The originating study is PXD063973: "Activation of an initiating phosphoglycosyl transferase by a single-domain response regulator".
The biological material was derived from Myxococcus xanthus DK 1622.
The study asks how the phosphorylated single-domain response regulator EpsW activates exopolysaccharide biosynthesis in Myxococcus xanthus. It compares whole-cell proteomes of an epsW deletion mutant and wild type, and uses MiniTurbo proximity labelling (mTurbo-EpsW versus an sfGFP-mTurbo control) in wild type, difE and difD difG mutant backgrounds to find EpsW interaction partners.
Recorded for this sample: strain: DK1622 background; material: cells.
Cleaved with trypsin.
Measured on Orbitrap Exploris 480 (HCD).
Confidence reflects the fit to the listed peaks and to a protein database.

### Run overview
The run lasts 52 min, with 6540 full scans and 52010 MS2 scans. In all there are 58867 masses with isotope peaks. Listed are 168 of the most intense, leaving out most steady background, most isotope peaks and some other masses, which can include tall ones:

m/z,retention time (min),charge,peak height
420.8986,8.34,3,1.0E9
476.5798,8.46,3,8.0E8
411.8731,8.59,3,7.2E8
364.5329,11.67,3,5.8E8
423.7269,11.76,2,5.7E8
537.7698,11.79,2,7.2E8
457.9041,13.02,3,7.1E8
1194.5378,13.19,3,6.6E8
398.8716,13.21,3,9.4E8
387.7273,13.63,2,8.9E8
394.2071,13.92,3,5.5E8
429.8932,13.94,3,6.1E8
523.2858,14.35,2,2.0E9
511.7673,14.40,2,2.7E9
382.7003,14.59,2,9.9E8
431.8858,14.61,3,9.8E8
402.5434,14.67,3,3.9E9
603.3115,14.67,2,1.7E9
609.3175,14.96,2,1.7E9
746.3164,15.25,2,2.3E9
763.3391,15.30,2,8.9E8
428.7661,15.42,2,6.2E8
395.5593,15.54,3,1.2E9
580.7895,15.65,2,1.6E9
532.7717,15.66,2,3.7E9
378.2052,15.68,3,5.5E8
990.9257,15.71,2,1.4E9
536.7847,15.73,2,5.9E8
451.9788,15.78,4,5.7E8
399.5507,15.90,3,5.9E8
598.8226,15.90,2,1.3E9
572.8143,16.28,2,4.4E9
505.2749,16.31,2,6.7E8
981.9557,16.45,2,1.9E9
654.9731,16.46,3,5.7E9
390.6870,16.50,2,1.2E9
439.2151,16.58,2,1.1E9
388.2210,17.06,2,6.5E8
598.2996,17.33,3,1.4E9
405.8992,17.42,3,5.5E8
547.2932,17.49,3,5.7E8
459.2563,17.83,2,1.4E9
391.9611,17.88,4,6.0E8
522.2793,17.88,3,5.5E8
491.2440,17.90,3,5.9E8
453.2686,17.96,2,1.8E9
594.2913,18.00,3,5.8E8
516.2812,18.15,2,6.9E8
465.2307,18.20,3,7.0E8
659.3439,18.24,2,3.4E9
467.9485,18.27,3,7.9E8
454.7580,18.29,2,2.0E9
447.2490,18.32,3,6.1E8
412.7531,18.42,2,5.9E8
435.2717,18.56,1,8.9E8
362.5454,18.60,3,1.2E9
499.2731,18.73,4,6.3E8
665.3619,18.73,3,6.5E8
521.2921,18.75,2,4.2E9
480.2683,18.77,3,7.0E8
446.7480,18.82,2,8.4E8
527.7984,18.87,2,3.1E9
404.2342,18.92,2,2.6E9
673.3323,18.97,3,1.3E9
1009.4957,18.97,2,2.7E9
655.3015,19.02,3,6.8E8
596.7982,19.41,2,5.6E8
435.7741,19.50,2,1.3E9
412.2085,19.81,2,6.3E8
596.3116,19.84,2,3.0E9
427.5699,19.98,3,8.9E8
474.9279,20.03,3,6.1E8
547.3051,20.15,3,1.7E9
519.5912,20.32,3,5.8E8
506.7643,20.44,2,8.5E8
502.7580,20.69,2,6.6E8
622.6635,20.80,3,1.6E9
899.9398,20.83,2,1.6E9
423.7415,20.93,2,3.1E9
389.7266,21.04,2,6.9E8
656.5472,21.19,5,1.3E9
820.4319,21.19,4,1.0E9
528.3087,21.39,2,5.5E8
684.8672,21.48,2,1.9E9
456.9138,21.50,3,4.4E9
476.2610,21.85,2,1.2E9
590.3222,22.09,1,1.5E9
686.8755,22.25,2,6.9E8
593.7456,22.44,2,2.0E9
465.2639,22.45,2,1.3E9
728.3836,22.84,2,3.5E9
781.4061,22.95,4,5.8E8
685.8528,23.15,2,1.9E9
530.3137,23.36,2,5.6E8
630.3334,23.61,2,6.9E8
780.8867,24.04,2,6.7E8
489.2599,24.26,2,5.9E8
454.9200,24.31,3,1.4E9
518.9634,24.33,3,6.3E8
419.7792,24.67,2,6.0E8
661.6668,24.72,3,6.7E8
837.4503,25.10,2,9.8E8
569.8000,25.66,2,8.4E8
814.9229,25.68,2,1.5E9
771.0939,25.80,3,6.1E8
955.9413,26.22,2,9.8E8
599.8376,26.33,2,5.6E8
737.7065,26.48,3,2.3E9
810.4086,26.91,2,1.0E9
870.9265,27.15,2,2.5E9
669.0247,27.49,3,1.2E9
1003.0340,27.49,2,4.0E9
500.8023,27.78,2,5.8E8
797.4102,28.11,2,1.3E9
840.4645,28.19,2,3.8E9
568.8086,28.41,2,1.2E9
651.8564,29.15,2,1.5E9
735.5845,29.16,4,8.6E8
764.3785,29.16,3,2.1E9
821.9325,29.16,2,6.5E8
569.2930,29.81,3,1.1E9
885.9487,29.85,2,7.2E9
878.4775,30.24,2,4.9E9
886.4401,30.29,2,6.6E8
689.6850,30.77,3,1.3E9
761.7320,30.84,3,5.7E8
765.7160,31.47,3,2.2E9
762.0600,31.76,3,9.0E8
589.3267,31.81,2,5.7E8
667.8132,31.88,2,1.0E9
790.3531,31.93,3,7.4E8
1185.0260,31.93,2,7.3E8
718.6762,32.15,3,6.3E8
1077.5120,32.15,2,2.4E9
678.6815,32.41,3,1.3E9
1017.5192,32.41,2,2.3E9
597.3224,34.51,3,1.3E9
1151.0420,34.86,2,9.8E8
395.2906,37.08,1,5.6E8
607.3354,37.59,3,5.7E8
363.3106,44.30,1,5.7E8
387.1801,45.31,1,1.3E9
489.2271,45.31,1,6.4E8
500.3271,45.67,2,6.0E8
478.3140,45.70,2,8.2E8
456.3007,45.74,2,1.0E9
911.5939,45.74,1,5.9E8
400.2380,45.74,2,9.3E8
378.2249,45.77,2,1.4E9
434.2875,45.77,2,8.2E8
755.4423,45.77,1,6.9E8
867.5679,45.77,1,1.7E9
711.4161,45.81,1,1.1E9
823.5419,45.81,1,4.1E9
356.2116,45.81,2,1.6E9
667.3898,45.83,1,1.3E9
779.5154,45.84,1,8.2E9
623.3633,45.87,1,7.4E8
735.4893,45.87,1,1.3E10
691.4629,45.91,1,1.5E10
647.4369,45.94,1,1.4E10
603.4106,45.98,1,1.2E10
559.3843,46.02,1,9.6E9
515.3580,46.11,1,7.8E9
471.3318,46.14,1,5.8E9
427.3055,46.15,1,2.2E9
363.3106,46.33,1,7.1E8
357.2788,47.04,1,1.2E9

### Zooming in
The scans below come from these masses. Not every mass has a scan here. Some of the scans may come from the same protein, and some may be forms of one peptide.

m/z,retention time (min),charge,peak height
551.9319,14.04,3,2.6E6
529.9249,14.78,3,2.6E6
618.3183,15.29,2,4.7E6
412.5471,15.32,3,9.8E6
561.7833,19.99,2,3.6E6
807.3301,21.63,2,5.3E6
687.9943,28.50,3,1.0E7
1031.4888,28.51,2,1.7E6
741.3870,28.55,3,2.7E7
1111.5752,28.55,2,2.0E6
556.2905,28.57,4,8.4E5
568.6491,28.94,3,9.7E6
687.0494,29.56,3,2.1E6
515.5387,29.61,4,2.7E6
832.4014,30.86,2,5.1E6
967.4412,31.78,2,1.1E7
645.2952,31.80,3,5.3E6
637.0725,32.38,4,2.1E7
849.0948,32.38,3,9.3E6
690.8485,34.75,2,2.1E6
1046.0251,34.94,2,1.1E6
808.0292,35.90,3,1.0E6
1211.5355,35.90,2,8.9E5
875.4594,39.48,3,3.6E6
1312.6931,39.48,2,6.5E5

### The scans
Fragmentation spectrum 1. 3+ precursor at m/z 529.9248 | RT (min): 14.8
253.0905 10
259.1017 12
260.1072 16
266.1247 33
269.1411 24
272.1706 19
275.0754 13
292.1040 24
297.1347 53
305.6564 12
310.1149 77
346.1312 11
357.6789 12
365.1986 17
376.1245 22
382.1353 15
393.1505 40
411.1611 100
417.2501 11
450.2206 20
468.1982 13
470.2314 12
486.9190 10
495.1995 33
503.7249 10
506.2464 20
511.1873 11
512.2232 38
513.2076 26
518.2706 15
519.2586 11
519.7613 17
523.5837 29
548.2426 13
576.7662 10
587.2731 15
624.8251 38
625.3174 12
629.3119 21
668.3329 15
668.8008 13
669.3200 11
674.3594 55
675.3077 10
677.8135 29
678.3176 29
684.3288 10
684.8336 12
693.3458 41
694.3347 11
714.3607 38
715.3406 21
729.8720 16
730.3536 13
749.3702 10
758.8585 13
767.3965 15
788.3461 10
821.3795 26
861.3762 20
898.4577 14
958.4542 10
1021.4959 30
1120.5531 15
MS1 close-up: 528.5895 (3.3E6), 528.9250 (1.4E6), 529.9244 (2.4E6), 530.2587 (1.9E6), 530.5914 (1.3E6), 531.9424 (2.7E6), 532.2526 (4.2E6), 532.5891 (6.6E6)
What it could be:
1) AMGAHVTVFSHTDSK (prob. 0.99)
From: Oxidoreductase, zinc-binding dehydrogenase family (MXAN_7323, Q1CVY7)
Matched peaks:
  450.2206 y4
  587.2731 y5
  821.3795 y7
  1021.4959 y9
  1120.5531 y10
  629.3119 y11 2+
  693.3458 y13 2+
  758.8585 y14 2+
  506.2464 y14 3+
  260.1072 b3
  468.1982 b5
  767.3965 b8
  677.8135 b13 2+
  684.3288 y13-H2O 2+
  684.8336 y13-NH3 2+
  749.3702 b8-H2O
  668.8008 b13-H2O 2+
  266.1247 internal GAH
  678.3176 b13 2+ M+1

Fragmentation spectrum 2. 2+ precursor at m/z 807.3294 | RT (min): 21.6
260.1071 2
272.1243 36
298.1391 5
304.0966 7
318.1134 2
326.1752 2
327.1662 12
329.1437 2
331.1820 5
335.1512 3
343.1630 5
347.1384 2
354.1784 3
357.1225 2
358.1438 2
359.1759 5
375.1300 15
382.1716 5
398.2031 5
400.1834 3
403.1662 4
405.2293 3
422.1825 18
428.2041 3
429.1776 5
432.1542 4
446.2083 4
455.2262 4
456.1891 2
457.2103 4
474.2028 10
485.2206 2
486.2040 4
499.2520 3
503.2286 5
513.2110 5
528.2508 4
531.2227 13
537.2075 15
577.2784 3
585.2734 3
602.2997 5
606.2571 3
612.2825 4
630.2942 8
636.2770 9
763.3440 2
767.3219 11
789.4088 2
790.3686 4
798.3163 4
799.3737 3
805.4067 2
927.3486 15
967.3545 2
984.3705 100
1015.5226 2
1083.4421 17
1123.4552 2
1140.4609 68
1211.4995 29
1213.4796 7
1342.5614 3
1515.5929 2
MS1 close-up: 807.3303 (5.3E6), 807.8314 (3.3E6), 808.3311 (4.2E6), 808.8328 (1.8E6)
What it could be:
1) VGDMAGVGC(+57.02)MVDSC(+57.02)R (prob. 0.99)
From: Oxidoreductase, zinc-binding dehydrogenase family (MXAN_7323, Q1CVY7)
Matched peaks:
  335.1512 y2
  422.1825 y3
  537.2075 y4
  636.2770 y5
  767.3219 y6
  927.3486 y7
  984.3705 y8
  1083.4421 y9
  1140.4609 y10
  1211.4995 y11
  606.2571 y11 2+
  272.1243 b3
  403.1662 b4
  474.2028 b5
  531.2227 b6
  630.2942 b7
  967.3545 y8-NH3
  456.1891 b5-H2O
  513.2110 b6-H2O
  612.2825 b7-H2O
  446.2083 a5
  503.2286 a6
  602.2997 a7
  260.1071 internal MAG
  304.0966 internal GDM
  318.1134 internal DMA
  359.1759 internal MAGV

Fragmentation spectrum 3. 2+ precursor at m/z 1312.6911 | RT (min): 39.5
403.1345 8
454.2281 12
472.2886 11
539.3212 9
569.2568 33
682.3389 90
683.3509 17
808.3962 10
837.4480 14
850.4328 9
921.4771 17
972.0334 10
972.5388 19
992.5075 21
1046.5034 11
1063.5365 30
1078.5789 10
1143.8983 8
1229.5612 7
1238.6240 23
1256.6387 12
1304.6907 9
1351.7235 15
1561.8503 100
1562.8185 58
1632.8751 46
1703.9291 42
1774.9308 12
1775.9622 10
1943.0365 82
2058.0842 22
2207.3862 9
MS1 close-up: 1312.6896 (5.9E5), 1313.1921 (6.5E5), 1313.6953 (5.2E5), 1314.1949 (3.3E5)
What it could be:
1) IPENLDPAAAAPLLC(+57.02)AGITTYSPLR (prob. 0.99)
From: Oxidoreductase, zinc-binding dehydrogenase family (MXAN_7323, Q1CVY7)
Matched peaks:
  472.2886 y4
  837.4480 y7
  1078.5789 y10
  1238.6240 y11
  1351.7235 y12
  1561.8503 y14
  1632.8751 y15
  1703.9291 y16
  1774.9308 y17
  1943.0365 y19
  972.0334 y19 2+
  2058.0842 y20
  454.2281 b4
  682.3389 b6
  850.4328 b8
  921.4771 b9
  992.5075 b10
  1063.5365 b11
  1046.5034 b11-NH3
  1256.6387 b13-NH3
  569.2568 internal PENLD
  972.5388 y19 2+ M+1

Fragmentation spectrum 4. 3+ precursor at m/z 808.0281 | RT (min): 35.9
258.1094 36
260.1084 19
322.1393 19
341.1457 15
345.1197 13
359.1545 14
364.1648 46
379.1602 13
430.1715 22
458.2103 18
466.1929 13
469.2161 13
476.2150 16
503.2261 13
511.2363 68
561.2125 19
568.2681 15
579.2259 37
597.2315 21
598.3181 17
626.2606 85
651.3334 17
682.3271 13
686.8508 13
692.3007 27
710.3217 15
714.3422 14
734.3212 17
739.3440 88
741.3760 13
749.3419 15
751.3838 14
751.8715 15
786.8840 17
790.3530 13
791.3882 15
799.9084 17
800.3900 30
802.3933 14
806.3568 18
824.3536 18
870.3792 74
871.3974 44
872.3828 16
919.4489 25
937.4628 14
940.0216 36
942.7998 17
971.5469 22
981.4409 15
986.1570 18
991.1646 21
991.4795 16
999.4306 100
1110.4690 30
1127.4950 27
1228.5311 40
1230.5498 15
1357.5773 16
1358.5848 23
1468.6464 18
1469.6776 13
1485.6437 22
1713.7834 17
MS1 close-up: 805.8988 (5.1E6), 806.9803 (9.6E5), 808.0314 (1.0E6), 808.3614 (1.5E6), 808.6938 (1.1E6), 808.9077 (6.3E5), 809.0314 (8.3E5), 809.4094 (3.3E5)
What it could be:
1) SFSGSMIGGIQETQEMLDFC(+57.02)GK (prob. 0.70)
2) SFSGSMIGGIQETQEMIDFC(+57.02)GK (prob. 0.30)
From: Oxidoreductase, zinc-binding dehydrogenase family (MXAN_7323, Q1CVY7)
Matched peaks for the leading candidate:
  364.1648 y3
  511.2363 y4
  626.2606 y5
  739.3440 y6
  870.3792 y7
  999.4306 y8
  1127.4950 y9
  1228.5311 y10
  1357.5773 y11
  1485.6437 y12
  322.1393 b3
  379.1602 b4
  466.1929 b5
  597.2315 b6
  710.3217 b7
  824.3536 b9
  937.4628 b10
  1110.4690 y9-NH3
  734.3212 y12-H2O 2+
  579.2259 b6-H2O
  692.3007 b7-H2O
  749.3419 b8-H2O
  806.3568 b9-H2O
  919.4489 b10-H2O
  682.3271 a7
  258.1094 internal QE
  341.1457 internal QET-H2O
  359.1545 internal QET
  1358.5848 y11 M+1

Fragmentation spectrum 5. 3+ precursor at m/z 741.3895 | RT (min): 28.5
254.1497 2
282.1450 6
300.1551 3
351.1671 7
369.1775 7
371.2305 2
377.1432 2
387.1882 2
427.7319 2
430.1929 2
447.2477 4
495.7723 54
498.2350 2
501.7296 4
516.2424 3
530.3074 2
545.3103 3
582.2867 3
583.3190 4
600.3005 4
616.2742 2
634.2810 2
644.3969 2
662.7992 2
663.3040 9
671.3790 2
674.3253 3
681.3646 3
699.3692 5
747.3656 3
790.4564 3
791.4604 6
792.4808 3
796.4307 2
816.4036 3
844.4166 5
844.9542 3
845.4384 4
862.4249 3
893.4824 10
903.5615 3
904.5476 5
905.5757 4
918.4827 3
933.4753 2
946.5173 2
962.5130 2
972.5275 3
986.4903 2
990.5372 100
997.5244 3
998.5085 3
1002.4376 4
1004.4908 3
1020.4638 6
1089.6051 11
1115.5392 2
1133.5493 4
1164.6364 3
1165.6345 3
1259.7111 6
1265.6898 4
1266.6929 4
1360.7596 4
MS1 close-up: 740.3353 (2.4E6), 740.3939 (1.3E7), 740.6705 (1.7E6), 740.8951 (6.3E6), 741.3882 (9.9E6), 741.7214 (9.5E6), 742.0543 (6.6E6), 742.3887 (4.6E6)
What it could be:
1) EVASFGGDVTGLVPPNVHEGLK (prob. 0.99)
From: Phosphopantetheine adenylyltransferase (coaD, Q1D6Z1)
Matched peaks:
  583.3190 y5
  796.4307 y7
  893.4824 y8
  447.2477 y8 2+
  990.5372 y9
  495.7723 y9 2+
  1089.6051 y10
  545.3103 y10 2+
  1259.7111 y12
  1360.7596 y13
  844.9542 y17 2+
  918.4827 y18 2+
  997.5244 y20 2+
  300.1551 b3
  387.1882 b4
  1020.4638 b11
  1133.5493 b12
  972.5275 y9-H2O
  282.1450 b3-H2O
  369.1775 b4-H2O
  516.2424 b5-H2O
  1115.5392 b12-H2O
  371.2305 internal VTGL
  377.1432 internal FGGD
  674.3253 internal PPNVHE

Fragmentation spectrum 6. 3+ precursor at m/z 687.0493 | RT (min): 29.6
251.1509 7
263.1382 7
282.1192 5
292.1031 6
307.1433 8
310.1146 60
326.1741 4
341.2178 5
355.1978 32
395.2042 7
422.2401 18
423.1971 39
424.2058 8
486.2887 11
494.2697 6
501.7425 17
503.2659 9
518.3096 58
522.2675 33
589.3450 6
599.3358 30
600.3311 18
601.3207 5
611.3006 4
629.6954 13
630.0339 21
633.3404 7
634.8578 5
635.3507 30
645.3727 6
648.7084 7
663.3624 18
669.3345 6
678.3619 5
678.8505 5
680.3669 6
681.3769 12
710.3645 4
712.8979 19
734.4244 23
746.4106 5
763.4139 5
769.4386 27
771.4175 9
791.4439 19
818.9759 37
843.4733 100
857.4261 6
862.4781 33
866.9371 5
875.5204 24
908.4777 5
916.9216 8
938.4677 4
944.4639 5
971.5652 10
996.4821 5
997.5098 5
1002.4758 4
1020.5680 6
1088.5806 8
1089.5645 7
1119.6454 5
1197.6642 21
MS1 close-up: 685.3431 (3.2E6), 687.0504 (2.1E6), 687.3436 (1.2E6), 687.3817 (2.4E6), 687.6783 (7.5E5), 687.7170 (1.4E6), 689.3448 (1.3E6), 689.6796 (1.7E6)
What it could be:
1) DGHLVLVGAPEKPLDVRPF (prob. 0.99)
From: Oxidoreductase, zinc-binding dehydrogenase family (MXAN_7323, Q1CVY7)
Matched peaks:
  263.1382 y2
  518.3096 y4
  633.3404 y5
  746.4106 y6
  843.4733 y7
  422.2401 y7 2+
  971.5652 y8
  486.2887 y8 2+
  1197.6642 y10
  599.3358 y10 2+
  634.8578 y11 2+
  663.3624 y12 2+
  712.8979 y13 2+
  769.4386 y14 2+
  818.9759 y15 2+
  875.5204 y16 2+
  648.7084 y18 3+
  310.1146 b3
  423.1971 b4
  522.2675 b5
  635.3507 b6
  734.4244 b7
  791.4439 b8
  862.4781 b9
  1088.5806 b11
  771.4175 b15 2+
  292.1031 b3-H2O
  600.3311 b12-NH3 2+
  282.1192 a3
  395.2042 a4
  494.2697 a5
  681.3769 parent-NH3 3+
  251.1509 internal HL
  326.1741 internal PLD
  341.2178 internal LVGA
  355.1978 internal PEK
  680.3669 internal PEKPLD

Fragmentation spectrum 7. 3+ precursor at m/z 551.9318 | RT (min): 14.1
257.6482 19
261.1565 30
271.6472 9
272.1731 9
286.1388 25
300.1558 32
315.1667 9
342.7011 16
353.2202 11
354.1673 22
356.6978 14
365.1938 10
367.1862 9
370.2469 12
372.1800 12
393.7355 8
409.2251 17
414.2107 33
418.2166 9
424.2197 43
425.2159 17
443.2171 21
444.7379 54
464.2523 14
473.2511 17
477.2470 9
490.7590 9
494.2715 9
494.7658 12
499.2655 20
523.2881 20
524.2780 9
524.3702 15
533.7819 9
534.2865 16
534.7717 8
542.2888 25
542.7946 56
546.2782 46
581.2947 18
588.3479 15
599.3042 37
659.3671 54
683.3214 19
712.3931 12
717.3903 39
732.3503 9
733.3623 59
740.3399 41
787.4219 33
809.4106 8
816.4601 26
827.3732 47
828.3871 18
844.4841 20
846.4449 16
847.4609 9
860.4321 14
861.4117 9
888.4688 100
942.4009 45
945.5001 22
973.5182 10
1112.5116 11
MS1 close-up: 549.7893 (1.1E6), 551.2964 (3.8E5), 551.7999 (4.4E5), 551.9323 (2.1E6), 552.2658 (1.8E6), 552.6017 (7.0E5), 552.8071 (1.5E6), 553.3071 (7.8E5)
What it could be:
1) HPHAVGLDSGC(+57.02)VYGGK (prob. 0.99)
From: Bis(5'-nucleosyl)-tetraphosphatase, symmetrical (MXAN_7163, Q1CWE7)
Matched peaks:
  261.1565 y3
  424.2197 y4
  523.2881 y5
  683.3214 y6
  740.3399 y7
  827.3732 y8
  942.4009 y9
  1112.5116 y11
  372.1800 b3
  443.2171 b4
  542.2888 b5
  271.6472 b5 2+
  599.3042 b6
  300.1558 b6 2+
  712.3931 b7
  356.6978 b7 2+
  414.2107 b8 2+
  354.1673 b3-H2O
  524.2780 b5-H2O
  581.2947 b6-H2O
  809.4106 b8-H2O
  286.1388 internal GLD
  365.1938 internal HAVG

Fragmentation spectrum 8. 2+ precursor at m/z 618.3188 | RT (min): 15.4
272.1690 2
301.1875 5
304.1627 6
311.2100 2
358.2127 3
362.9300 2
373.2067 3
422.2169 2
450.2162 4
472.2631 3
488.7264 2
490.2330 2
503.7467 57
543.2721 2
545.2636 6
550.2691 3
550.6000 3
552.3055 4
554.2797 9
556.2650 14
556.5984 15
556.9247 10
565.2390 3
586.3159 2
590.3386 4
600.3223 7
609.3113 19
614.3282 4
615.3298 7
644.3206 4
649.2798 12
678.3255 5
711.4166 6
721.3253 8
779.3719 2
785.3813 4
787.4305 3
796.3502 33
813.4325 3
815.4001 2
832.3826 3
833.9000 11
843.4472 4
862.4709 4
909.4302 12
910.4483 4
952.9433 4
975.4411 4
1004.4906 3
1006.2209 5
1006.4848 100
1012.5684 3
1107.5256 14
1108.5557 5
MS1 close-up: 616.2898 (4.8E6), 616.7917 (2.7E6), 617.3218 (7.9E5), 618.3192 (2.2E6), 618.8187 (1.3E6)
What it could be:
1) KTPLFSEEER (prob. 0.99)
From: Phosphopantetheine adenylyltransferase (coaD, Q1D6Z1)
Matched peaks:
  304.1627 y2
  649.2798 y5
  796.3502 y6
  909.4302 y7
  1006.4848 y8
  503.7467 y8 2+
  1107.5256 y9
  545.2636 y9-H2O 2+
  609.3113 parent-H2O 2+
  358.2127 internal PLF

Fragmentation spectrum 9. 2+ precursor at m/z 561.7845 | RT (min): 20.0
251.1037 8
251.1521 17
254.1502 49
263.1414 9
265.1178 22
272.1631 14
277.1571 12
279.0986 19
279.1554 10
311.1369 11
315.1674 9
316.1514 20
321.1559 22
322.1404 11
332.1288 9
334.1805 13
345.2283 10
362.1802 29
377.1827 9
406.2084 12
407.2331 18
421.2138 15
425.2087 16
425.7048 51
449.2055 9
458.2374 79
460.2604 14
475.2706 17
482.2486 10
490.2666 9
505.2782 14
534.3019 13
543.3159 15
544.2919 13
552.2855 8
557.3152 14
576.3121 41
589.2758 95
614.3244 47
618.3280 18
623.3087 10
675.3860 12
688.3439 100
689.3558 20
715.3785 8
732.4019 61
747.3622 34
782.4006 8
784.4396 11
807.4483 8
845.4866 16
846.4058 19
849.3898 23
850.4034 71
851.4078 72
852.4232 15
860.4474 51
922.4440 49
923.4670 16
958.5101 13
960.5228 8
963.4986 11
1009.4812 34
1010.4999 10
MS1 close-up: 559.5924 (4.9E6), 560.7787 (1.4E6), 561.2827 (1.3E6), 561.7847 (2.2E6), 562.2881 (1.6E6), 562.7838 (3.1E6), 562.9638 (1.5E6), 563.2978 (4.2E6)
What it could be:
1) LSAYVMPEGR (prob. 0.99)
From: Bis(5'-nucleosyl)-tetraphosphatase, symmetrical (MXAN_7163, Q1CWE7)
Matched peaks:
  458.2374 y4
  589.2758 y5
  688.3439 y6
  851.4078 y7
  922.4440 y8
  1009.4812 y9
  272.1631 b3
  534.3019 b5
  254.1502 b3-H2O
  322.1404 internal SAY

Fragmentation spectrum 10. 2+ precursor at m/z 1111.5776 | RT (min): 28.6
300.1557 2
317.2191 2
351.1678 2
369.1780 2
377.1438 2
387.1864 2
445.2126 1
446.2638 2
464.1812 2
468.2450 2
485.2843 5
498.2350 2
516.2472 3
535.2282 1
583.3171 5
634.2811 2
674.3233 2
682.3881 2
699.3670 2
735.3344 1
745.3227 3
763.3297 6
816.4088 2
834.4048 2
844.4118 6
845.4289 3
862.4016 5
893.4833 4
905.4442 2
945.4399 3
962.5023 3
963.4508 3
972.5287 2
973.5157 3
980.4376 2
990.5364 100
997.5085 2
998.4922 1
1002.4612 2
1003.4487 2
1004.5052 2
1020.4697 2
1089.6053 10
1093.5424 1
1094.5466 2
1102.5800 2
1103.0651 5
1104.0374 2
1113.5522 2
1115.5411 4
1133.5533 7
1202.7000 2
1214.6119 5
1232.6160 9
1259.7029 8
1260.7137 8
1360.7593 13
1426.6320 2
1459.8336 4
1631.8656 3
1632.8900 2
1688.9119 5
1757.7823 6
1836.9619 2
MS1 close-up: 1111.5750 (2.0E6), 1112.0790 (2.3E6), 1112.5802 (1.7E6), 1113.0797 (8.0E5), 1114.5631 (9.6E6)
Same neutral mass as scan 5, in a different charge state and at about the same time. Recurring here: scan 5's b12, y5, y8, y9, y10, y12, y13 and y20 2+.
What it could be:
1) EVASFGGDVTGLVPPNVHEGLK (prob. 0.99)
From: Phosphopantetheine adenylyltransferase (coaD, Q1D6Z1)
Matched peaks:
  317.2191 y3
  446.2638 y4
  583.3171 y5
  682.3881 y6
  893.4833 y8
  990.5364 y9
  1089.6053 y10
  1202.7000 y11
  1259.7029 y12
  1360.7593 y13
  1459.8336 y14
  1631.8656 y16
  1688.9119 y17
  997.5085 y20 2+
  300.1557 b3
  387.1864 b4
  763.3297 b8
  862.4016 b9
  963.4508 b10
  1020.4697 b11
  1133.5533 b12
  1232.6160 b13
  972.5287 y9-H2O
  973.5157 y9-NH3
  369.1780 b4-H2O
  516.2472 b5-H2O
  745.3227 b8-H2O
  945.4399 b10-H2O
  1002.4612 b11-H2O
  1115.5411 b12-H2O
  1214.6119 b13-H2O
  735.3344 a8
  834.4048 a9
  1102.5800 parent-H2O 2+
  1103.0651 parent-NH3 2+
  377.1438 internal FGGD
  674.3233 internal PPNVHE
  1260.7137 y12 M+1

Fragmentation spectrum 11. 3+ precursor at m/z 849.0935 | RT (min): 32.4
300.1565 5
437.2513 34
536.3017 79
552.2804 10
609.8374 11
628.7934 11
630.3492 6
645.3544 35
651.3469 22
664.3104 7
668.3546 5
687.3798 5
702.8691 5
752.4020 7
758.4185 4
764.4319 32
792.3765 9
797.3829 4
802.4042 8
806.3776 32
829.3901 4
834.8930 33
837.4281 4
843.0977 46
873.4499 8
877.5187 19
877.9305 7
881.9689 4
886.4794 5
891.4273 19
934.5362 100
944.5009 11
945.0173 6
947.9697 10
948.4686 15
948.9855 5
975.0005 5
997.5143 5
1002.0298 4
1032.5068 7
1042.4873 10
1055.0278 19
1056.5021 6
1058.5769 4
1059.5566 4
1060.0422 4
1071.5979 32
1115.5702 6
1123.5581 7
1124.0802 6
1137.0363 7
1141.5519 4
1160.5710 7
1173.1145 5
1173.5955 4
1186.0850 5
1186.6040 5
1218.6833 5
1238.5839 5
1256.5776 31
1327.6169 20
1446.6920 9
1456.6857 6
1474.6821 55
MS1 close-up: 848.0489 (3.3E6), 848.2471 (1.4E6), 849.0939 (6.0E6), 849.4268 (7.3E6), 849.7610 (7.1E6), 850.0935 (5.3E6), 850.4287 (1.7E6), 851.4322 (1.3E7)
What it could be:
1) EAVQDDRVEVDAFHGLLVDYVR (prob. 0.99)
From: Phosphopantetheine adenylyltransferase (coaD, Q1D6Z1)
Matched peaks:
  437.2513 y3
  552.2804 y4
  651.3469 y5
  764.4319 y6
  877.5187 y7
  934.5362 y8
  1071.5979 y9
  536.3017 y9 2+
  609.8374 y10 2+
  645.3544 y11 2+
  702.8691 y12 2+
  752.4020 y13 2+
  944.5009 y16 2+
  1002.0298 y17 2+
  1123.5581 y19 2+
  1173.1145 y20 2+
  300.1565 b3
  1042.4873 b9
  1141.5519 b10
  1256.5776 b11
  628.7934 b11 2+
  1327.6169 b12
  664.3104 b12 2+
  1474.6821 b13
  806.3776 b14 2+
  834.8930 b15 2+
  891.4273 b16 2+
  947.9697 b17 2+
  997.5143 b18 2+
  1055.0278 b19 2+
  1186.0850 b21 2+
  1238.5839 b11-H2O
  1456.6857 b13-H2O
  1446.6920 a13
  843.0977 parent-H2O 3+
  948.4686 b17 2+ M+1

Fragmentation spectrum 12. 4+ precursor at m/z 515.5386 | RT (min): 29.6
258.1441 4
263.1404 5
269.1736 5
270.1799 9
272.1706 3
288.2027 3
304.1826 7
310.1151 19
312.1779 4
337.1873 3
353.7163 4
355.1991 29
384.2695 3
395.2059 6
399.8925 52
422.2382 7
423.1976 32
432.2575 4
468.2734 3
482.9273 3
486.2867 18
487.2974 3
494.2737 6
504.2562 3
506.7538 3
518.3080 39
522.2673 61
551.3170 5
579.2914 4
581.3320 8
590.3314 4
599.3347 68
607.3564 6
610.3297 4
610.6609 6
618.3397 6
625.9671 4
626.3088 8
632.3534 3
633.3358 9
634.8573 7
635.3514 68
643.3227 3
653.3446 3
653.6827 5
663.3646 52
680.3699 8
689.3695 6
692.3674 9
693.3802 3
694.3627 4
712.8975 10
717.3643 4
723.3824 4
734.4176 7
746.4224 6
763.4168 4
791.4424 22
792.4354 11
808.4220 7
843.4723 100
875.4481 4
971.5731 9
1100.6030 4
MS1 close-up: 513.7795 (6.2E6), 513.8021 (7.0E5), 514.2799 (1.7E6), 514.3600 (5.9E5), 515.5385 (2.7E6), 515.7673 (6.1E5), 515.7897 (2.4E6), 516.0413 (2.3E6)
The same neutral mass as scan 6, in a different charge state and at about the same time. Shared peaks include scan 6's y7, y7 2+, y8, y8 2+, y10 2+, y11 2+, y12 2+ and y13 2+.
What it could be:
1) DGHLVLVGAPEKPLDVRPF (prob. 0.99)
From: Oxidoreductase, zinc-binding dehydrogenase family (MXAN_7323, Q1CVY7)
Matched peaks:
  263.1404 y2
  518.3080 y4
  633.3358 y5
  746.4224 y6
  843.4723 y7
  422.2382 y7 2+
  971.5731 y8
  486.2867 y8 2+
  1100.6030 y9
  599.3347 y10 2+
  399.8925 y10 3+
  634.8573 y11 2+
  663.3646 y12 2+
  712.8975 y13 2+
  310.1151 b3
  423.1976 b4
  522.2673 b5
  635.3514 b6
  734.4176 b7
  791.4424 b8
  590.3314 y10-H2O 2+
  504.2562 b5-H2O
  395.2059 a4
  494.2737 a5
  607.3564 a6
  258.1441 internal EK
  270.1799 internal LVG
  337.1873 internal PEK-H2O
  355.1991 internal PEK

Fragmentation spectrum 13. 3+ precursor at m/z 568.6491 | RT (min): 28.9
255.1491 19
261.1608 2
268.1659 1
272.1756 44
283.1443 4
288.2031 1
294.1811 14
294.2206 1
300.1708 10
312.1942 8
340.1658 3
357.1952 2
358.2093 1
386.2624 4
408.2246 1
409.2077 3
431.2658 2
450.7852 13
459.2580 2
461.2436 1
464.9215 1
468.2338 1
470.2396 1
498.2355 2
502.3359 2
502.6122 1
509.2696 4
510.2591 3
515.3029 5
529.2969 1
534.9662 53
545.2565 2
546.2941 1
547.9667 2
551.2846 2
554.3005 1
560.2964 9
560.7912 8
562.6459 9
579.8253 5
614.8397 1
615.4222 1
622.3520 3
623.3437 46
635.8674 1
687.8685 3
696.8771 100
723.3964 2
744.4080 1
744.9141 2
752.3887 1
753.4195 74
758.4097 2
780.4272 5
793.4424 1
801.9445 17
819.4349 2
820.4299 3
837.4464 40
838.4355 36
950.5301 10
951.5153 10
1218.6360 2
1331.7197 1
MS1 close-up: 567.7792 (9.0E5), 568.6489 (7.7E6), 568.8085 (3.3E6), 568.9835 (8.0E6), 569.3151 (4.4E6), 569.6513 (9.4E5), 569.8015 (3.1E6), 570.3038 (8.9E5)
What it could be:
1) TPLFSEEERLTLIR (prob. 0.99)
From: Phosphopantetheine adenylyltransferase (coaD, Q1D6Z1)
Matched peaks:
  288.2031 y2
  502.3359 y4
  615.4222 y5
  386.2624 y6 2+
  450.7852 y7 2+
  515.3029 y8 2+
  579.8253 y9 2+
  623.3437 y10 2+
  696.8771 y11 2+
  464.9215 y11 3+
  753.4195 y12 2+
  502.6122 y12 3+
  801.9445 y13 2+
  534.9662 y13 3+
  312.1942 b3
  459.2580 b4
  546.2941 b5
  545.2565 b9 2+
  614.8397 y10-NH3 2+
  687.8685 y11-H2O 2+
  744.4080 y12-H2O 2+
  744.9141 y12-NH3 2+
  793.4424 y13-NH3 2+
  294.1811 b3-H2O
  431.2658 a4
  562.6459 parent-H2O 3+
  261.1608 internal LF
  358.2093 internal PLF
Likely also present: WLGGTLTNFK/2 at m/z 568.81, with b2 300.1708, y3 408.2246, y4 509.2696, y5 622.3520, y7 780.4272, y8 837.4464, y9 950.5301

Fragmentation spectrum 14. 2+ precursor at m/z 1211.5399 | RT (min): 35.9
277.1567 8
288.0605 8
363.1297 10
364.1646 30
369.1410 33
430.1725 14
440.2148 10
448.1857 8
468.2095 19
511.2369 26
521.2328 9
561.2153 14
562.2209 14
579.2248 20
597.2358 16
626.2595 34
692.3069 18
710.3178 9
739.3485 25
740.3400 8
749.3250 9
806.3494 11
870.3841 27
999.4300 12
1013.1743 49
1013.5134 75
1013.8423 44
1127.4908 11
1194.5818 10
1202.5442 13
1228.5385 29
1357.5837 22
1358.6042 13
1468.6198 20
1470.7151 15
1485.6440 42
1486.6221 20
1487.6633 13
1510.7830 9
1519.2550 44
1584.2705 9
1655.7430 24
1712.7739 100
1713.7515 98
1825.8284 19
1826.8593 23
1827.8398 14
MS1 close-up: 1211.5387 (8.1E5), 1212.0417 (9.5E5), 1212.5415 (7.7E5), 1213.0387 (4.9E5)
What it could be:
1) SFSGSMIGGIQETQEMLDFC(+57.02)GK (prob. 0.70)
2) SFSGSMIGGIQETQEMIDFC(+57.02)GK (prob. 0.30)
From: Oxidoreductase, zinc-binding dehydrogenase family (MXAN_7323, Q1CVY7)
Matched peaks for the leading candidate:
  364.1646 y3
  511.2369 y4
  626.2595 y5
  739.3485 y6
  870.3841 y7
  999.4300 y8
  1127.4908 y9
  1228.5385 y10
  1357.5837 y11
  1485.6440 y12
  1655.7430 y14
  1712.7739 y15
  1825.8284 y16
  597.2358 b6
  710.3178 b7
  1468.6198 y12-NH3
  448.1857 b5-H2O
  579.2248 b6-H2O
  692.3069 b7-H2O
  749.3250 b8-H2O
  806.3494 b9-H2O
  1202.5442 parent-H2O 2+

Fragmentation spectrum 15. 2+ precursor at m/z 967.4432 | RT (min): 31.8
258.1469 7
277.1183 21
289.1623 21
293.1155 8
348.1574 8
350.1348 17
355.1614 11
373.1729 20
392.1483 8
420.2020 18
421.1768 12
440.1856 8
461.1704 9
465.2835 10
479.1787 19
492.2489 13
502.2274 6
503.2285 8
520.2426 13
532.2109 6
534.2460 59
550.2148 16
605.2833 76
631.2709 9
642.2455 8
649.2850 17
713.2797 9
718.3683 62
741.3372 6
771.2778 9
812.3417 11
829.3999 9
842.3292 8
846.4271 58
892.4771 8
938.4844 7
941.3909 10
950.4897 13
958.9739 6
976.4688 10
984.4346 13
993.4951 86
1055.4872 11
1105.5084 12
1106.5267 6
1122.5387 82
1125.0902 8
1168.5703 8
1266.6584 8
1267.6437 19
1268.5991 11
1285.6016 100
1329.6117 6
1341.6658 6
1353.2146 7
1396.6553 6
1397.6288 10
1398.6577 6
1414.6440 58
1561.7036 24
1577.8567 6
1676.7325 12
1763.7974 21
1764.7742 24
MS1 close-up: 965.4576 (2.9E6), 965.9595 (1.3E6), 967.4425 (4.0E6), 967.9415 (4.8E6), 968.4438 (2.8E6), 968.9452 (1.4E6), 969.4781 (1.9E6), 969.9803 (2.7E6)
What it could be:
1) AVSDFEYEFQLANMNR (prob. 0.99)
From: Phosphopantetheine adenylyltransferase (coaD, Q1D6Z1)
Matched peaks:
  289.1623 y2
  420.2020 y3
  534.2460 y4
  605.2833 y5
  718.3683 y6
  846.4271 y7
  993.4951 y8
  1122.5387 y9
  1285.6016 y10
  1414.6440 y11
  1561.7036 y12
  1676.7325 y13
  258.1469 b3
  373.1729 b4
  520.2426 b5
  649.2850 b6
  812.3417 b7
  941.3909 b8
  1329.6117 b11
  829.3999 y7-NH3
  976.4688 y8-NH3
  1105.5084 y9-NH3
  1397.6288 y11-NH3
  355.1614 b4-H2O
  502.2274 b5-H2O
  631.2709 b6-H2O
  492.2489 a5
  277.1183 internal FE
  293.1155 internal EY
  350.1348 internal SDF
  392.1483 internal DFE
  440.1856 internal FEY
  479.1787 internal SDFE

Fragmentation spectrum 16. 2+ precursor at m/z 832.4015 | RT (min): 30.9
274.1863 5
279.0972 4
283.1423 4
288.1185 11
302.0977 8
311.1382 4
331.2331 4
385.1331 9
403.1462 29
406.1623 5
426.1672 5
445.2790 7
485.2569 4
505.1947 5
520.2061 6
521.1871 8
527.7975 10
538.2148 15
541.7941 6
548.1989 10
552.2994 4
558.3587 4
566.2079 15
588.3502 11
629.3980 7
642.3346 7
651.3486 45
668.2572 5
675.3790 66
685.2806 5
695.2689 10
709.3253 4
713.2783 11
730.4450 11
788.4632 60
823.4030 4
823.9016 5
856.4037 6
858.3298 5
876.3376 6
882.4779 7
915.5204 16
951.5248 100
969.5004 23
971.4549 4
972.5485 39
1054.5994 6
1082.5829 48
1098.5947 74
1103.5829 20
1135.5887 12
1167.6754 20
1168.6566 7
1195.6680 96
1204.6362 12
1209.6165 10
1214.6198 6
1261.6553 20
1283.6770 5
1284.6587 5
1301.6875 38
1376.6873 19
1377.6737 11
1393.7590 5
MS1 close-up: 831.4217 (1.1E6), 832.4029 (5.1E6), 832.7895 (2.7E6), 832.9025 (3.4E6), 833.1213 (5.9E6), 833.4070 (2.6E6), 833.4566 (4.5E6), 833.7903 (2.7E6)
What it could be:
1) TGEDYFYISSNLVR (prob. 0.99)
From: Phosphopantetheine adenylyltransferase (coaD, Q1D6Z1)
Matched peaks:
  274.1863 y2
  588.3502 y5
  675.3790 y6
  788.4632 y7
  951.5248 y8
  1098.5947 y9
  1261.6553 y10
  1376.6873 y11
  288.1185 b3
  403.1462 b4
  566.2079 b5
  713.2783 b6
  876.3376 b7
  385.1331 b4-H2O
  548.1989 b5-H2O
  695.2689 b6-H2O
  858.3298 b7-H2O
  538.2148 a5
  685.2806 a6
  823.4030 parent-H2O 2+
  279.0972 internal DY
  283.1423 internal YF-CO
  302.0977 internal GED
  311.1382 internal YF
  426.1672 internal DYF
  823.9016 parent-H2O 2+ M+1

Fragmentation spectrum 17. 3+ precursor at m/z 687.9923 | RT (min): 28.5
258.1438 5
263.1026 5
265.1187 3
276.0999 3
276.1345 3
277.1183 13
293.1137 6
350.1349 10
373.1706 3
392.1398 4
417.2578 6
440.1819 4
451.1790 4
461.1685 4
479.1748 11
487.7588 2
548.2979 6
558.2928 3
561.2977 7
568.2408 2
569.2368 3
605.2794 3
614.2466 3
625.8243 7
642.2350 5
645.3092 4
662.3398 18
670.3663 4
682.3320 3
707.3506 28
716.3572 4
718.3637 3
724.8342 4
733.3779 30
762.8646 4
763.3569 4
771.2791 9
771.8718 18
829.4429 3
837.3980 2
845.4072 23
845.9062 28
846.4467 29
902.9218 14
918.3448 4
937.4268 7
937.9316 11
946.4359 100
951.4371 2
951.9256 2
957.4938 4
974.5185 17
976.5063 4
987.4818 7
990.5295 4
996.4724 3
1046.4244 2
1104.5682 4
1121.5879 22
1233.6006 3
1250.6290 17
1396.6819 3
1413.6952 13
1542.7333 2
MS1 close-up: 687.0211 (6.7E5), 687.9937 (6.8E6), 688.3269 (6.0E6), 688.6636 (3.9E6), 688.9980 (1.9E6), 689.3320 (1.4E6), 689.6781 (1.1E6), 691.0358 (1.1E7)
Against scan 15, this peptide measures about 128.08 Da heavier. Shared peaks include scan 15's b3 and b4. Moved by the same mass: scan 15's y3 to 548.2979 (y4 here), y4 to 662.3398 (y5 here), y5 to 733.3779 (y6 here), y7 to 974.5185 (y8 here), y8 to 1121.5879 (y9 here).
What it could be:
1) AVSDFEYEFQLANMNRK (prob. 0.99)
From: Phosphopantetheine adenylyltransferase (coaD, Q1D6Z1)
Matched peaks:
  417.2578 y3
  548.2979 y4
  662.3398 y5
  733.3779 y6
  974.5185 y8
  487.7588 y8 2+
  1121.5879 y9
  561.2977 y9 2+
  1250.6290 y10
  625.8243 y10 2+
  1413.6952 y11
  707.3506 y11 2+
  1542.7333 y12
  771.8718 y12 2+
  845.4072 y13 2+
  902.9218 y14 2+
  946.4359 y15 2+
  258.1438 b3
  373.1706 b4
  645.3092 y5-NH3
  716.3572 y6-NH3
  957.4938 y8-NH3
  1104.5682 y9-NH3
  1233.6006 y10-NH3
  762.8646 y12-H2O 2+
  763.3569 y12-NH3 2+
  937.4268 y15-H2O 2+
  263.1026 internal DF
  265.1187 internal EY-CO
  276.1345 internal FQ
  277.1183 internal FE
  293.1137 internal EY
  350.1349 internal SDF
  440.1819 internal FEY
  479.1748 internal SDFE
  568.2408 internal YEFQ
  845.9062 y13 2+ M+1
  937.9316 y15-H2O 2+ M+1

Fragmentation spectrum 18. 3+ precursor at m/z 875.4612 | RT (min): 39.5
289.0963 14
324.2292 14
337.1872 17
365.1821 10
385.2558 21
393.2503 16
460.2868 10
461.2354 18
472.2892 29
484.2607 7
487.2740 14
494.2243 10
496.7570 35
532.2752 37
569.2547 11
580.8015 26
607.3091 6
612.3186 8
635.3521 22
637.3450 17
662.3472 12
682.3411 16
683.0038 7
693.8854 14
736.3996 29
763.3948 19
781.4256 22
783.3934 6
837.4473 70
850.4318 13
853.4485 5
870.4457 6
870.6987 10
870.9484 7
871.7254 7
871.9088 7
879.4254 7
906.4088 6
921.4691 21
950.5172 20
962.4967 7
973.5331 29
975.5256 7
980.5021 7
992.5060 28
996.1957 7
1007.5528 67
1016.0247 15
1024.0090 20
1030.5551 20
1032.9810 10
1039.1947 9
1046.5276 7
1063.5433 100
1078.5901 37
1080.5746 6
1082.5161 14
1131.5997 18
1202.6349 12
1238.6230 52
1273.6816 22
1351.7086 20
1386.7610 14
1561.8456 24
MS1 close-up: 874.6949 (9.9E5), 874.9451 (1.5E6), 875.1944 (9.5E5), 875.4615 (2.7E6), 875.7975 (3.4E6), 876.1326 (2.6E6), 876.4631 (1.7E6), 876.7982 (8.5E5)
Same neutral mass as scan 3, in a different charge state and at about the same time. Recurring here: that scan's b10, b11, y4, y7, y10, y11, y12 and y14.
What it could be:
1) IPENLDPAAAAPLLC(+57.02)AGITTYSPLR (prob. 0.98)
From: Oxidoreductase, zinc-binding dehydrogenase family (MXAN_7323, Q1CVY7)
Matched peaks:
  385.2558 y3
  472.2892 y4
  635.3521 y5
  736.3996 y6
  837.4473 y7
  1007.5528 y9
  1078.5901 y10
  1238.6230 y11
  1351.7086 y12
  1561.8456 y14
  781.4256 y14 2+
  682.3411 b6
  850.4318 b8
  921.4691 b9
  992.5060 b10
  1063.5433 b11
  1273.6816 b13
  1386.7610 b14
  289.0963 internal C(+57.02)AG
  324.2292 internal PLL
  484.2607 internal PLLC(+57.02)
  569.2547 internal PENLD
  612.3186 internal PLLC(+57.02)AG

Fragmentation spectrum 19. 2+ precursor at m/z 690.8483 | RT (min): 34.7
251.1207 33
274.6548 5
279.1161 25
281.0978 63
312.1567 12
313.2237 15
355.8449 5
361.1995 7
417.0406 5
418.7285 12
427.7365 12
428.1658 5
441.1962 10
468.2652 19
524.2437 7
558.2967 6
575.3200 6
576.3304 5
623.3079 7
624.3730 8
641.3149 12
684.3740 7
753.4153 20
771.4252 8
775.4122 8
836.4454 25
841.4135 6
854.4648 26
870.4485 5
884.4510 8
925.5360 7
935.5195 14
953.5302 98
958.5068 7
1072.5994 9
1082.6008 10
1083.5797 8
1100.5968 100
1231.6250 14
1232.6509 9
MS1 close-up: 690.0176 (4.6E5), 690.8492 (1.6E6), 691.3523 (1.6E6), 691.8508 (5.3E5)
What it could be:
1) KLAPDVETVFMM (prob. 0.99)
From: Phosphopantetheine adenylyltransferase (coaD, Q1D6Z1)
Matched peaks:
  281.0978 y2
  428.1658 y3
  313.2237 b3
  624.3730 b6
  753.4153 b7
  854.4648 b8
  427.7365 b8 2+
  953.5302 b9
  1100.5968 b10
  1231.6250 b11
  836.4454 b8-H2O
  418.7285 b8-H2O 2+
  935.5195 b9-H2O
  468.2652 b9-H2O 2+
  1082.6008 b10-H2O
  1083.5797 b10-NH3
  925.5360 a9
  1072.5994 a10
  251.1207 internal FM-CO
  279.1161 internal FM
  312.1567 internal PDV
  441.1962 internal PDVE
  641.3149 internal PDVETV

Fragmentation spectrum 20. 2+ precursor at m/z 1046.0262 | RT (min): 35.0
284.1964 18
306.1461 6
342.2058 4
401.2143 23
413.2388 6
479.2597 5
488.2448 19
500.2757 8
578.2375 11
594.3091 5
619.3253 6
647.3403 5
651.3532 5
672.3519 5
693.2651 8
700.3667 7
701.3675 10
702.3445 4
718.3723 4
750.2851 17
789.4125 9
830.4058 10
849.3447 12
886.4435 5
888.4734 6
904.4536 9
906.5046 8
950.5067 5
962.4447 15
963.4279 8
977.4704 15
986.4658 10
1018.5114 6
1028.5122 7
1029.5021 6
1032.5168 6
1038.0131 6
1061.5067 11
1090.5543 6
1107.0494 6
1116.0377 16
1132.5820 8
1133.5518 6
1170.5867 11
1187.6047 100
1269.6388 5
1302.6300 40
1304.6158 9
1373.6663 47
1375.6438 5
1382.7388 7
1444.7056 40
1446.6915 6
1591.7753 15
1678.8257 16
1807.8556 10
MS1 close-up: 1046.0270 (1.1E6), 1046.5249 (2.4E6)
What it could be:
1) ALVESFAADPLFENVSPER (prob. 0.99)
From: Co-chaperone DjlA N-terminal domain-containing protein (MXAN_5979, Q1CZQ9)
Matched peaks:
  401.2143 y3
  488.2448 y4
  701.3675 y6
  830.4058 y7
  977.4704 y8
  1090.5543 y9
  1187.6047 y10
  594.3091 y10 2+
  1302.6300 y11
  1373.6663 y12
  1444.7056 y13
  1591.7753 y14
  1678.8257 y15
  1807.8556 y16
  284.1964 b3
  413.2388 b4
  500.2757 b5
  647.3403 b6
  718.3723 b7
  789.4125 b8
  904.4536 b9
  1170.5867 y10-NH3
  700.3667 b7-H2O
  886.4435 b9-H2O
  306.1461 internal SFA

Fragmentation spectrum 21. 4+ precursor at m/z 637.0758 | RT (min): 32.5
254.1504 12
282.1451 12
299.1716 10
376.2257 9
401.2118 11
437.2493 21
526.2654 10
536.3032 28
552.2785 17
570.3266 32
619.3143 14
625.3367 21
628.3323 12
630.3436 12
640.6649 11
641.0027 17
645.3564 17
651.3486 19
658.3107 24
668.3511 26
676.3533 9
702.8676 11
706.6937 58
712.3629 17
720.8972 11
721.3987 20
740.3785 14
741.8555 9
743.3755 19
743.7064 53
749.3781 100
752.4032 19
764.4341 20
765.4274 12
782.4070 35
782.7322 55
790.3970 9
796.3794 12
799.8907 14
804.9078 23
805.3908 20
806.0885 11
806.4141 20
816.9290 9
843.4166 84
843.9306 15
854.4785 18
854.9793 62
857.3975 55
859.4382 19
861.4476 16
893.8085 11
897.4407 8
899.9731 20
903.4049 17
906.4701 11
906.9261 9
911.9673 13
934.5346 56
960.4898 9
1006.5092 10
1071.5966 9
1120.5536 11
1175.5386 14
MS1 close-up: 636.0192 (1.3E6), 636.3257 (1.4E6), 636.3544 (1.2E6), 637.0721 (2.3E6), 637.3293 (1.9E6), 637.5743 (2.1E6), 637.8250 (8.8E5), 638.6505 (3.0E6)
Same neutral mass as scan 11, at another charge and at about the same time. Shared peaks include that scan's y5, y6, y8, y9, y9 2+, y11 2+, y12 2+ and y13 2+.
What it could be:
1) EAVQDDRVEVDAFHGLLVDYVR (prob. 0.90)
From: Phosphopantetheine adenylyltransferase (coaD, Q1D6Z1)
Matched peaks:
  437.2493 y3
  552.2785 y4
  651.3486 y5
  764.4341 y6
  934.5346 y8
  1071.5966 y9
  536.3032 y9 2+
  645.3564 y11 2+
  702.8676 y12 2+
  752.4032 y13 2+
  816.9290 y14 2+
  668.3511 y17 3+
  706.6937 y18 3+
  749.3781 y19 3+
  782.4070 y20 3+
  806.0885 y21 3+
  282.1451 b3-H2O
  299.1716 internal AVQ

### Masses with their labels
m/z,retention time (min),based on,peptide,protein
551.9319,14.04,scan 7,HPHAVGLDSGC(+57.02)VYGGK,"Bis(5'-nucleosyl)-tetraphosphatase, symmetrical (Q1CWE7)"
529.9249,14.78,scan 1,AMGAHVTVFSHTDSK,"Oxidoreductase, zinc-binding dehydrogenase family (Q1CVY7)"
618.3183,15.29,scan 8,KTPLFSEEER,coaD
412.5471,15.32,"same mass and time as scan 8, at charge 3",KTPLFSEEER,coaD
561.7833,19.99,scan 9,LSAYVMPEGR,"Bis(5'-nucleosyl)-tetraphosphatase, symmetrical (Q1CWE7)"
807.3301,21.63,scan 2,VGDMAGVGC(+57.02)MVDSC(+57.02)R,"Oxidoreductase, zinc-binding dehydrogenase family (Q1CVY7)"
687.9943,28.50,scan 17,AVSDFEYEFQLANMNRK,coaD
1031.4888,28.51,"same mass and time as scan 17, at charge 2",AVSDFEYEFQLANMNRK,coaD
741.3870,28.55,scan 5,EVASFGGDVTGLVPPNVHEGLK,coaD
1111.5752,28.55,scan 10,EVASFGGDVTGLVPPNVHEGLK,coaD
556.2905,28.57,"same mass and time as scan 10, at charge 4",EVASFGGDVTGLVPPNVHEGLK,coaD
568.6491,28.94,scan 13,TPLFSEEERLTLIR,coaD
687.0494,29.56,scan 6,DGHLVLVGAPEKPLDVRPF,"Oxidoreductase, zinc-binding dehydrogenase family (Q1CVY7)"
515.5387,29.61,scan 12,DGHLVLVGAPEKPLDVRPF,"Oxidoreductase, zinc-binding dehydrogenase family (Q1CVY7)"
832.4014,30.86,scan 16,TGEDYFYISSNLVR,coaD
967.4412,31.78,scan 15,AVSDFEYEFQLANMNR,coaD
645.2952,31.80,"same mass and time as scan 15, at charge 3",AVSDFEYEFQLANMNR,coaD
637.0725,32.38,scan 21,EAVQDDRVEVDAFHGLLVDYVR,coaD
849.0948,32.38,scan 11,EAVQDDRVEVDAFHGLLVDYVR,coaD
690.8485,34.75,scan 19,KLAPDVETVFMM,coaD
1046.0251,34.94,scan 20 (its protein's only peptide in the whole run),ALVESFAADPLFENVSPER,Co-chaperone DjlA N-terminal domain-containing protein (Q1CZQ9) (rests on one peptide)
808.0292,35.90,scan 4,SFSGSMIGGIQETQEMLDFC(+57.02)GK (I or L uncertain),"Oxidoreductase, zinc-binding dehydrogenase family (Q1CVY7)"
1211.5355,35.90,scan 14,SFSGSMIGGIQETQEMLDFC(+57.02)GK (I or L uncertain),"Oxidoreductase, zinc-binding dehydrogenase family (Q1CVY7)"
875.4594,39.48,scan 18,IPENLDPAAAAPLLC(+57.02)AGITTYSPLR,"Oxidoreductase, zinc-binding dehydrogenase family (Q1CVY7)"
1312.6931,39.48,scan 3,IPENLDPAAAAPLLC(+57.02)AGITTYSPLR,"Oxidoreductase, zinc-binding dehydrogenase family (Q1CVY7)"

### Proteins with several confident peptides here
- Scans 1, 2, 3, 4, 6, 12, 14 and 18: 5 peptides of Oxidoreductase, zinc-binding dehydrogenase family (MXAN_7323, Q1CVY7). These scans cover residues 81-95, 145-169, 197-211, 262-280 and 288-309 of its 349 residues.
- Scans 5, 8, 10, 11, 13, 15, 16, 17, 19 and 21: 8 peptides of Phosphopantetheine adenylyltransferase (coaD, Q1D6Z1). These scans cover residues 41-77 and 90-153 of its 160 residues.
- Scans 7 and 9: 2 peptides of Bis(5'-nucleosyl)-tetraphosphatase, symmetrical (MXAN_7163, Q1CWE7). These scans cover residues 180-205 of its 221 residues.